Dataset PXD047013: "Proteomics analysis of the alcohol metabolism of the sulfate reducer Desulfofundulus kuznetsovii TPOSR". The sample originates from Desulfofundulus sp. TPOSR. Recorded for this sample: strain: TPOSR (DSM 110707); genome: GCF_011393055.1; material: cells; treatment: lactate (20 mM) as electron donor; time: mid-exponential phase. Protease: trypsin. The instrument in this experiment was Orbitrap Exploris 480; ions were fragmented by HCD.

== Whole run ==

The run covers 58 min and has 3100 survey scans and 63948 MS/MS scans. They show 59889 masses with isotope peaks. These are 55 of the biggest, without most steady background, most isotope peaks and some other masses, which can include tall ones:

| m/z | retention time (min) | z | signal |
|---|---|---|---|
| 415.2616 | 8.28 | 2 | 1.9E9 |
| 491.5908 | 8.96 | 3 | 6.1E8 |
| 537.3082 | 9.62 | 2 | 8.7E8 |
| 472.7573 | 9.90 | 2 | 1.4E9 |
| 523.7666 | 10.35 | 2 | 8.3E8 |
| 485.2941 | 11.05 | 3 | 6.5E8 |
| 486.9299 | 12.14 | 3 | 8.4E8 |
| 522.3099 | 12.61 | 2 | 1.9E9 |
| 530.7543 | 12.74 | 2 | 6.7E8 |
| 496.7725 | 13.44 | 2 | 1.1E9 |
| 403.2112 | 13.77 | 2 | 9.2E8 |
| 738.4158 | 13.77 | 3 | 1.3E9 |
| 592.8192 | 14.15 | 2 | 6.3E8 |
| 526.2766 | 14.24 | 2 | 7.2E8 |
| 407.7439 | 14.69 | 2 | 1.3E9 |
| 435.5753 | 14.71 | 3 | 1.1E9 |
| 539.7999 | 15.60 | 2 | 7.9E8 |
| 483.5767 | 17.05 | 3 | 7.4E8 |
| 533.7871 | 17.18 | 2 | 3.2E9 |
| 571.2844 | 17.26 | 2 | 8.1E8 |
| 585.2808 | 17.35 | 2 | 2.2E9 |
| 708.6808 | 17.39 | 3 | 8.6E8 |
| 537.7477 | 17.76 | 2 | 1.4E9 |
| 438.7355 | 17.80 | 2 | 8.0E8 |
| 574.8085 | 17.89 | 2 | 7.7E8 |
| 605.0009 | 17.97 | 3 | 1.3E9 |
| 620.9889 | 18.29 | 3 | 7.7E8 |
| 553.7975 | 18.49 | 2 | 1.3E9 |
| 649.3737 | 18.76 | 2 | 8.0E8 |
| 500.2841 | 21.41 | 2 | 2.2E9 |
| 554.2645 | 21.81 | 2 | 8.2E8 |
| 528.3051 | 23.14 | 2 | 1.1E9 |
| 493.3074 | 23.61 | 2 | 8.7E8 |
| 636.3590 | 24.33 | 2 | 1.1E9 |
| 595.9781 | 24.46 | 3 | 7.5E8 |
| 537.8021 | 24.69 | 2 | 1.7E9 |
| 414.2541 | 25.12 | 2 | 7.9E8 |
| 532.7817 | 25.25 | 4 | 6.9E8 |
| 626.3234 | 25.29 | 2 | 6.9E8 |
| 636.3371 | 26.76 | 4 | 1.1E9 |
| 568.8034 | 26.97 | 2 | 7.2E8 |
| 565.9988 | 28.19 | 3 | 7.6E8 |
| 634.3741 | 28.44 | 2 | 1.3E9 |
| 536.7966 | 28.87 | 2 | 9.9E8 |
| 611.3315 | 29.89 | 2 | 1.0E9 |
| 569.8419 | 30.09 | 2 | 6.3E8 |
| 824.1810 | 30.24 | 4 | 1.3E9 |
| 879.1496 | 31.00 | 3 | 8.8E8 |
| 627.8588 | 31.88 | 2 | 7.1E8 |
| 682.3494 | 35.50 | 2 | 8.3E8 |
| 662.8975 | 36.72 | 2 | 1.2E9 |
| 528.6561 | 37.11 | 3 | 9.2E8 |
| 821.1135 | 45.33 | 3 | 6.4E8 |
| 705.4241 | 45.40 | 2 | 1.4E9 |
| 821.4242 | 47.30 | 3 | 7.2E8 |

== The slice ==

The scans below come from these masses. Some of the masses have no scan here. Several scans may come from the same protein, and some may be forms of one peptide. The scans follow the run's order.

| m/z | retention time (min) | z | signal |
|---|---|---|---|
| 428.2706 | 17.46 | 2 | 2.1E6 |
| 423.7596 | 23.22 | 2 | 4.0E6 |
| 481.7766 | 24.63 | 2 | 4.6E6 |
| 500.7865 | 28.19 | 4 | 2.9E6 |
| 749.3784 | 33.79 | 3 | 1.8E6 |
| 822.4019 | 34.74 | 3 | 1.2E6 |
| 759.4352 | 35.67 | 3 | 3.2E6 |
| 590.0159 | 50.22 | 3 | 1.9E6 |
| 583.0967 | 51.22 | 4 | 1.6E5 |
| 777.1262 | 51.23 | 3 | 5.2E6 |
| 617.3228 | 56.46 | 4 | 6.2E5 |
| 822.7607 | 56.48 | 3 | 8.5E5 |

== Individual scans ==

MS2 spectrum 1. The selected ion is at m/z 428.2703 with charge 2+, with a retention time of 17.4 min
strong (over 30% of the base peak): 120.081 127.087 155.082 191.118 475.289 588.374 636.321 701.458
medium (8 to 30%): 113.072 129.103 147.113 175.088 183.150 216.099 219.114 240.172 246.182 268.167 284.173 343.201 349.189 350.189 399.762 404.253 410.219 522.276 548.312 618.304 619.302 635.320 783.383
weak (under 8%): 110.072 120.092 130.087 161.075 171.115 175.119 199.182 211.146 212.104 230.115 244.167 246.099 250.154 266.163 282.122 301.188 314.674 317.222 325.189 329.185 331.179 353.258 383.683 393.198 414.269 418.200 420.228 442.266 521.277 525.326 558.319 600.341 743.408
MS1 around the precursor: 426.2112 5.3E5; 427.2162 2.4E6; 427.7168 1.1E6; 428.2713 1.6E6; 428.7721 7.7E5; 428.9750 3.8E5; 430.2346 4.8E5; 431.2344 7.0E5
Rank 1: GPILASAVK
Est. probability: 0.99
What each peak is: a(2) (127.087) | y(1)-H2O (129.103) | y(1)-NH3 (130.087) | y(1) (147.113) | b(2) (155.082) | internal AV (171.115) | internal PI-CO (183.150) | internal PI (211.146) | internal ASA-H2O (212.104) | internal ASA (230.115) | a(3) (240.172) | y(2) (246.182) | b(3)-H2O (250.154) | b(3) (268.167) | y(3) (317.222) | internal ASAV (329.185) | internal LASA (343.201) | y(8)²⁺ (399.762) | y(4) (404.253) | y(5) (475.289) | y(6) (588.374) | y(7) (701.458)

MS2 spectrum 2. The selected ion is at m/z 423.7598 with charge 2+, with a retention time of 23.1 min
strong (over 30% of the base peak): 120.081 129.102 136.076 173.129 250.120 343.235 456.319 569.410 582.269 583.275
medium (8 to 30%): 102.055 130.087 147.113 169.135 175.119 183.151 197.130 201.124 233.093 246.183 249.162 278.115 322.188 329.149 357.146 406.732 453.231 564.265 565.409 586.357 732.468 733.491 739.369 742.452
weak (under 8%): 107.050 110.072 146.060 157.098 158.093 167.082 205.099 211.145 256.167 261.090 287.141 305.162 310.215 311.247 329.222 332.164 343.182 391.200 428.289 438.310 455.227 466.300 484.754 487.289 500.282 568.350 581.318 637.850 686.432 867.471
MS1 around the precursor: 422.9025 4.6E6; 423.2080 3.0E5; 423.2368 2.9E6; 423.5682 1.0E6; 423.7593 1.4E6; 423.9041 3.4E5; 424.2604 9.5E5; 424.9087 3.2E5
Rank 1: NYILPVK
Est. probability: 0.99
What each peak is: y(1)-H2O (129.102) | y(1)-NH3 (130.087) | imm Y (136.076) | y(1) (147.113) | internal PV-CO (169.135) | internal LP-CO (183.151) | internal PV (197.130) | internal LP (211.145) | y(2) (246.183) | a(2) (250.120) | b(2)-NH3 (261.090) | b(2) (278.115) | internal LPV (310.215) | y(3) (343.235) | b(3) (391.200) | y(4)-H2O (438.310) | y(4) (456.319) | y(5) (569.410) | y(6) (732.468)
Apparently also in the isolation window: KTVVTGVEMFR (3+), giving y(1) (175.119) | y(2) (322.188) | b(3) (329.222) | b(4) (428.289) | y(3) (453.231) | y(4) (582.269) | b(6) (586.357)

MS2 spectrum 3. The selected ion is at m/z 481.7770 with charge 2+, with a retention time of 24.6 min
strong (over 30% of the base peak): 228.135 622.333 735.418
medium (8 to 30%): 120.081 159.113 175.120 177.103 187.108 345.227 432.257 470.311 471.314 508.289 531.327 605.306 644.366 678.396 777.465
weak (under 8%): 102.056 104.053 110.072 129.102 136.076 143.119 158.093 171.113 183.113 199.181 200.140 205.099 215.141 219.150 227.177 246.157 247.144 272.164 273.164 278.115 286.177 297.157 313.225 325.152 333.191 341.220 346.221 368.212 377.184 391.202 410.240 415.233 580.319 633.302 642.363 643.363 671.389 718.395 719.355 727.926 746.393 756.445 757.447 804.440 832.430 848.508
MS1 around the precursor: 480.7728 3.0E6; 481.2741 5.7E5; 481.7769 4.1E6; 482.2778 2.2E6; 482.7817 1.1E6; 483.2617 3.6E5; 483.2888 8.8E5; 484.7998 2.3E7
Rank 1: GGLINYVAR
Est. probability: 0.99
What each peak is: imm Y (136.076) | internal GL-CO (143.119) | y(1)-NH3 (158.093) | internal GL (171.113) | y(1) (175.120) | internal LI-CO (199.181) | a(3) (200.140) | internal LI (227.177) | b(3) (228.135) | y(2) (246.157) | internal NY (278.115) | a(4) (313.225) | b(4) (341.220) | y(3) (345.227) | y(6)²⁺ (368.212) | internal NYV (377.184) | internal INY (391.202) | y(4) (508.289) | y(5)-NH3 (605.306) | y(5) (622.333) | y(6)-NH3 (718.395) | y(6) (735.418) | y(7) (848.508)

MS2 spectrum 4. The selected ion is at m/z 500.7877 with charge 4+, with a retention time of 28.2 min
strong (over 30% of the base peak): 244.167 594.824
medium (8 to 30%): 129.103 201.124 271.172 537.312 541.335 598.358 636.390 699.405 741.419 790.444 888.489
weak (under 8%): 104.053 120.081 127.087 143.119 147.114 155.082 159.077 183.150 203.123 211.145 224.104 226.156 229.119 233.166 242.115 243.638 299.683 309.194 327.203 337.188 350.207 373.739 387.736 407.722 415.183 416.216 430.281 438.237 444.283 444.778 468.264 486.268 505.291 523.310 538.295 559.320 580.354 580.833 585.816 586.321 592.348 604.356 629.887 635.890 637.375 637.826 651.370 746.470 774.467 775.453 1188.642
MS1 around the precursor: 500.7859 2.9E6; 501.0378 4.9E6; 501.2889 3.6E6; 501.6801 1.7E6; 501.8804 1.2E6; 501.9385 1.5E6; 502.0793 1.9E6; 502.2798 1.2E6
Rank 1: RGYKVGILDADITGPSIPK
Est. probability: 0.99
What each peak is: internal GP-CO (127.087) | y(1)-H2O (129.103) | y(1) (147.114) | internal GP (155.082) | internal TG (159.077) | internal IP-CO (183.150) | internal SI (201.124) | internal IP (211.145) | internal GPS-H2O (224.104) | y(2)-H2O (226.156) | internal LD (229.119) | internal GPS (242.115) | y(2) (244.167) | y(5)²⁺ (271.172) | y(6)²⁺ (299.683) | y(7)²⁺ (350.207) | b(7)²⁺ (387.736) | internal LDAD (415.183) | y(4) (444.283) | b(13)³⁺ (468.264) | b(4) (505.291) | b(10)²⁺ (537.312) | y(5) (541.335) | y(6)-H2O (580.354) | b(11)-H2O²⁺ (585.816) | b(17)³⁺ (586.321) | b(11)²⁺ (594.824) | y(6) (598.358) | b(5) (604.356) | b(12)²⁺ (651.370) | y(7) (699.405) | a(7) (746.470) | b(7) (774.467) | b(11) (1188.642)

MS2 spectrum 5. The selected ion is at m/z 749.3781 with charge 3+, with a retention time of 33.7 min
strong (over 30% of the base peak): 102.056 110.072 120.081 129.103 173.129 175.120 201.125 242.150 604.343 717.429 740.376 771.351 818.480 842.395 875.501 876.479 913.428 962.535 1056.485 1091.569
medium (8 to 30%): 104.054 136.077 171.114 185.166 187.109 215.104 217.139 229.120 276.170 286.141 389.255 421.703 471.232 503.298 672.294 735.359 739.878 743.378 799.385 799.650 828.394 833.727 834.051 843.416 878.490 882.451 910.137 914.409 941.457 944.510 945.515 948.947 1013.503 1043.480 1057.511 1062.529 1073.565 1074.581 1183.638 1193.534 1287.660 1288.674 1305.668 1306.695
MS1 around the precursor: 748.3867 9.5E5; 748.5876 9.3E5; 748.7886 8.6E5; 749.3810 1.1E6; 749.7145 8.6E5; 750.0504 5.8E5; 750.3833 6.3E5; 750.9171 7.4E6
Rank 1: IQEGDEVAVDVESGTITNLTR
Est. probability: 0.99
What each peak is: imm E (102.056) | internal VA (171.114) | y(1) (175.120) | internal VD-CO (187.109) | internal EV-CO (201.125) | internal VD (215.104) | internal EV (229.120) | b(2) (242.150) | y(2) (276.170) | internal AVD (286.141) | y(3) (389.255) | y(4) (503.298) | y(5) (604.343) | b(6) (672.294) | y(6) (717.429) | p-H2O³⁺ (743.378) | b(7) (771.351) | y(7) (818.480) | b(8) (842.395) | y(8) (875.501) | b(9) (941.457) | y(9)-H2O (944.510) | y(9)-NH3 (945.515) | y(9) (962.535) | b(10) (1056.485) | y(10)-H2O (1073.565) | y(10) (1091.569) | y(12)-H2O (1287.660) | y(12)-H2O isotope (1288.674) | y(12) (1305.668)

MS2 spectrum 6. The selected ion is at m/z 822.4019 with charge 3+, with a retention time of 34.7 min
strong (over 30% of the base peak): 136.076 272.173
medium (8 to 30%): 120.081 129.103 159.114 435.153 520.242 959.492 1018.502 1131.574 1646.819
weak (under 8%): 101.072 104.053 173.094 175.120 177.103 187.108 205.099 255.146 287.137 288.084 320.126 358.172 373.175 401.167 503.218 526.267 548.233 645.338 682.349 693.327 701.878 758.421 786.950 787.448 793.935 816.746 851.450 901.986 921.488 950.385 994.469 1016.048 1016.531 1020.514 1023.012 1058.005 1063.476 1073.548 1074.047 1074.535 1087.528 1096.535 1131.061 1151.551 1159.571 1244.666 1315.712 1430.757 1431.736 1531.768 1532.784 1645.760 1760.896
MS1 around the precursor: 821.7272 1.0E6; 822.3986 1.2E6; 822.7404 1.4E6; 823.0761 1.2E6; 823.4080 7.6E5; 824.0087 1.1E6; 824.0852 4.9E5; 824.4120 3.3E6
Rank 1: FGDDIDTDAIIPARYLNTSDPR
Est. probability: 0.90
What each peak is: imm F (120.081) | imm Y (136.076) | y(1) (175.120) | a(2) (177.103) | b(2) (205.099) | y(2)-NH3 (255.146) | y(2) (272.173) | internal GDD (288.084) | b(3) (320.126) | internal GDDI (401.167) | b(4) (435.153) | a(5) (520.242) | b(5) (548.233) | y(11)²⁺ (645.338) | y(12)²⁺ (701.878) | y(13)²⁺ (758.421) | y(14)²⁺ (793.935) | y(15)²⁺ (851.450) | y(16)²⁺ (901.986) | b(9) (950.385) | y(17)²⁺ (959.492) | y(18)²⁺ (1016.048) | b(10) (1063.476) | y(19)²⁺ (1073.548) | y(19)²⁺ isotope (1074.047) | y(20)²⁺ (1131.061) | y(21)²⁺ (1159.571)

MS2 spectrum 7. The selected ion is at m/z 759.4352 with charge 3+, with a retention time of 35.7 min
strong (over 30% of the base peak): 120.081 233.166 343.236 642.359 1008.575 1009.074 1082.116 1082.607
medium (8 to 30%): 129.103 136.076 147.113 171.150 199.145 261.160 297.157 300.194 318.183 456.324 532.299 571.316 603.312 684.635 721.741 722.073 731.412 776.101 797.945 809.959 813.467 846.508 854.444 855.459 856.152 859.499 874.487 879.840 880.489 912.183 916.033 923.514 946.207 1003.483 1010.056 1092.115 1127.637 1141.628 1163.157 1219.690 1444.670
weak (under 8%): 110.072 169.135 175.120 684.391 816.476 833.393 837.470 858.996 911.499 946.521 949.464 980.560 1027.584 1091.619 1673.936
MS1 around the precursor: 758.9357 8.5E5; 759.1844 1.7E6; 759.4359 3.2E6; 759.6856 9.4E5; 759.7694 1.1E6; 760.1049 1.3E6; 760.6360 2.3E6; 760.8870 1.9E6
Relative to scan 2, this peptide measures about 1429.78 Da heavier. Recurring here: that scan's y(1), y(3) and y(4).
Rank 1: IFGLVDRPEQFKNYILPVK
Est. probability: 0.99
What each peak is: imm F (120.081) | y(1)-H2O (129.103) | imm Y (136.076) | y(1) (147.113) | a(2) (233.166) | b(2) (261.160) | b(3) (318.183) | y(3) (343.236) | y(4) (456.324) | y(18)³⁺ (721.741) | y(18)³⁺ isotope (722.073) | y(13)²⁺ (816.476) | y(7) (846.508) | b(14)²⁺ (854.444) | b(8)-H2O (880.489) | y(15)²⁺ (923.514) | y(17)²⁺ (1008.575) | y(17)²⁺ isotope (1009.074) | y(18)²⁺ (1082.116)

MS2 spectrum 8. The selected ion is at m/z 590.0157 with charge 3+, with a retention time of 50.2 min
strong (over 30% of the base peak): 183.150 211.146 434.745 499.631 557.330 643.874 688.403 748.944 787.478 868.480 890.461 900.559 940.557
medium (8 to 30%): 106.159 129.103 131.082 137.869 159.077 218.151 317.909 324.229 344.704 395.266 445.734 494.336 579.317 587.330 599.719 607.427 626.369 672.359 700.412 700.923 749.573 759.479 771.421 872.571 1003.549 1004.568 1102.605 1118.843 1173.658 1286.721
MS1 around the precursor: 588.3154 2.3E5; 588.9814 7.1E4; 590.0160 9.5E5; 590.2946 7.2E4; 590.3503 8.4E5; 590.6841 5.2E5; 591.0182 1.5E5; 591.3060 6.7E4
Rank 1: not identified

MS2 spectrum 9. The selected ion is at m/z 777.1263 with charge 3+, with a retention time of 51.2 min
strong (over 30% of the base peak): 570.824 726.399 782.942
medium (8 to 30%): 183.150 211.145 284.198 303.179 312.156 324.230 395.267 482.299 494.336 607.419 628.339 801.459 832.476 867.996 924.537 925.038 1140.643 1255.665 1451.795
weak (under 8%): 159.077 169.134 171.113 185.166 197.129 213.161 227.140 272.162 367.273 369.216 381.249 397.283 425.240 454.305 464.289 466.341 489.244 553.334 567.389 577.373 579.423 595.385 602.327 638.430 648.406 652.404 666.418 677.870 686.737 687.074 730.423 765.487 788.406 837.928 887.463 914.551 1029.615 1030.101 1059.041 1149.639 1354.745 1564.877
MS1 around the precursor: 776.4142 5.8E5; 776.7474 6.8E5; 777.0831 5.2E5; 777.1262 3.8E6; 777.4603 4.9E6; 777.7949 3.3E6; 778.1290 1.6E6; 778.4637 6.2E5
Rank 1: TGLPLLAVLPVDPELAKLADAGR
Est. probability: 0.99
What each peak is: b(2) (159.077) | internal PV-CO (169.134) | internal GL (171.113) | internal LP-CO (183.150) | internal VL-CO (185.166) | internal PV (197.129) | internal LP (211.145) | internal VL (213.161) | b(3) (272.162) | internal LAV (284.198) | y(3) (303.179) | internal PVD (312.156) | internal LPL (324.230) | b(4) (369.216) | internal GLPL (381.249) | internal PLLA (395.267) | internal LLAV (397.283) | internal LPVD (425.240) | a(5) (454.305) | b(5)-H2O (464.289) | b(5) (482.299) | y(5) (489.244) | internal PLLAV (494.336) | a(6) (567.389) | y(11)²⁺ (570.824) | b(6)-H2O (577.373) | b(6) (595.385) | y(6) (602.327) | internal PLLAVL (607.419) | y(12)²⁺ (628.339) | a(7) (638.430) | b(7)-H2O (648.406) | internal PELAKL (652.404) | b(7) (666.418) | y(13)²⁺ (677.870) | y(20)³⁺ (686.737) | y(20)³⁺ isotope (687.074) | y(14)²⁺ (726.399) | y(7) (730.423) | b(8) (765.487) | y(15)²⁺ (782.942) | y(8) (801.459) | y(16)²⁺ (832.476) | y(17)²⁺ (867.996) | y(9) (914.551) | y(18)²⁺ (924.537) | y(18)²⁺ isotope (925.038) | y(20)²⁺ (1029.615) | y(11) (1140.643) | y(12) (1255.665) | y(13) (1354.745) | y(14) (1451.795) | y(15) (1564.877)

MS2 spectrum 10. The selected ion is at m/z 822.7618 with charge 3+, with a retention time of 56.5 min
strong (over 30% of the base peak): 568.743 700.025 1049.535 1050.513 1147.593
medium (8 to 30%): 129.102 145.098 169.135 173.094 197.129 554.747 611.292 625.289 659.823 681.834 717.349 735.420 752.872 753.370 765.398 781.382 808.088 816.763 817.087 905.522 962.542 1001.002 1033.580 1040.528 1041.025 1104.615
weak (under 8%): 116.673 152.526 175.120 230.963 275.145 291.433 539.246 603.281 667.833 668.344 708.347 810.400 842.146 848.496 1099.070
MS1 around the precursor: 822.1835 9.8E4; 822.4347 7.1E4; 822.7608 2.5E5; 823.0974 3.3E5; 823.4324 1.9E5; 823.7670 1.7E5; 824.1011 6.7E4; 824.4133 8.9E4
Against scan 3, the neutral mass is about 1503.72 Da heavier. Shared peaks include that scan's y(1), y(6) and y(7).
Rank 1: ATPVPPFMQEIIAAGGLINYVAR + a potassium ion in place of a proton (+37.956 Da) (site open)
Est. probability: 0.90
What each peak is: a(2) (145.098) | internal PV-CO (169.135) | b(2) (173.094) | y(1) (175.120) | internal PV (197.129) | y(6) (735.420) | y(21)³⁺ (765.398) | p-H2O³⁺ (816.763) | p-NH3³⁺ (817.087) | y(7) (848.496) | y(8) (905.522) | y(9) (962.542) | y(18)²⁺ (1001.002) | y(10) (1033.580) | y(19)-H2O²⁺ (1040.528) | y(19)-NH3²⁺ (1041.025) | y(19)²⁺ (1049.535) | y(20)²⁺ (1099.070) | y(11) (1104.615) | y(21)²⁺ (1147.593)

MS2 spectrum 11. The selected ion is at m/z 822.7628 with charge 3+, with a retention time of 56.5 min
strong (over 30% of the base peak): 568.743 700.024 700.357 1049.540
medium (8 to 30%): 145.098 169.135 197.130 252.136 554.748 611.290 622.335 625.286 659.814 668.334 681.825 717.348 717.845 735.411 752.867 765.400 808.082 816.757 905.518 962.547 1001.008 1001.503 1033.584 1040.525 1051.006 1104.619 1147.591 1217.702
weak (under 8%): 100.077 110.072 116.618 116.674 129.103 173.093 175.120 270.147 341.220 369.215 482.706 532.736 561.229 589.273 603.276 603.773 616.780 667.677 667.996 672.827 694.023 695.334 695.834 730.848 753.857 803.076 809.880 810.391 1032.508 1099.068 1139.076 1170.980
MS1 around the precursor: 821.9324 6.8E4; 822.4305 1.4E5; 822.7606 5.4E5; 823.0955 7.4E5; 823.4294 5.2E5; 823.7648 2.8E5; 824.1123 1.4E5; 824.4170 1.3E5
Same precursor as scan 10 and at about the same time. Recurring here: that scan's y(9), y(10), y(11), y(18)²⁺, y(19)²⁺, y(20)²⁺, y(21)²⁺ and y(21)³⁺.
Rank 1: ATPVPPFMQEIIAAGGLINYVAR, carrying a potassium ion in place of a proton (+37.956 Da) at an undetermined site
Est. probability: 0.90
What each peak is: a(2) (145.098) | b(2) (173.093) | y(1) (175.120) | b(3)-H2O (252.136) | b(3) (270.147) | a(4) (341.220) | b(4) (369.215) | y(5) (622.335) | y(6) (735.411) | y(21)³⁺ (765.400) | p-H2O³⁺ (816.757) | y(8) (905.518) | y(9) (962.547) | y(18)²⁺ (1001.008) | y(18)²⁺ isotope (1001.503) | y(10) (1033.584) | y(19)-H2O²⁺ (1040.525) | y(19)²⁺ (1049.540) | y(20)²⁺ (1099.068) | y(11) (1104.619) | y(21)-NH3²⁺ (1139.076) | y(21)²⁺ (1147.591) | y(12) (1217.702)

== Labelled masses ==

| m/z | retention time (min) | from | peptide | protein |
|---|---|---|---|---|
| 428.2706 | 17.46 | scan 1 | GPILASAVK | Iron-sulfur cluster carrier protein (A0A1M6MHC4) |
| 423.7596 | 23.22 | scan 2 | NYILPVK | Iron-sulfur cluster carrier protein (A0A1M6MHC4) |
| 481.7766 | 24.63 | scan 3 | GGLINYVAR | leuD |
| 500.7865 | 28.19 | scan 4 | RGYKVGILDADITGPSIPK | Iron-sulfur cluster carrier protein (A0A1M6MHC4) |
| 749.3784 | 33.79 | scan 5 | IQEGDEVAVDVESGTITNLTR | leuD |
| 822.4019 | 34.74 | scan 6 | FGDDIDTDAIIPARYLNTSDPR | leuD |
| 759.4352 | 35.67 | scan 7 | IFGLVDRPEQFKNYILPVK | Iron-sulfur cluster carrier protein (A0A1M6MHC4) |
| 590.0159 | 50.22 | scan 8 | unknown | - |
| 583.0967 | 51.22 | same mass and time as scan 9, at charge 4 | TGLPLLAVLPVDPELAKLADAGR | Iron-sulfur cluster carrier protein (A0A1M6MHC4) |
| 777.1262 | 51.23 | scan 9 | TGLPLLAVLPVDPELAKLADAGR | Iron-sulfur cluster carrier protein (A0A1M6MHC4) |
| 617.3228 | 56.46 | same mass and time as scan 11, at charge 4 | ATPVPPFMQEIIAAGGLINYVAR and a potassium ion in place of a proton (+37.956 Da), position not fixed by the fragments | leuD |
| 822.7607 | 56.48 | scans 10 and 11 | ATPVPPFMQEIIAAGGLINYVAR and a potassium ion in place of a proton (+37.956 Da), position not fixed by the fragments | leuD |

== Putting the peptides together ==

- Scans 1, 2, 4, 7 and 9: 5 peptides of Iron-sulfur cluster carrier protein (SAMN02745219_03435, A0A1M6MHC4, Desulfofundulus thermosubterraneus). These scans cover residues 65-102, 127-135 and 235-257 of its 283 residues.
- Scans 3, 5, 6, 10 and 11: 4 peptides of 3-isopropylmalate dehydratase small subunit (leuD, A0A1M6E4X9, Desulfofundulus thermosubterraneus). These scans cover residues 11-32, 113-133 and 139-161 of its 165 residues.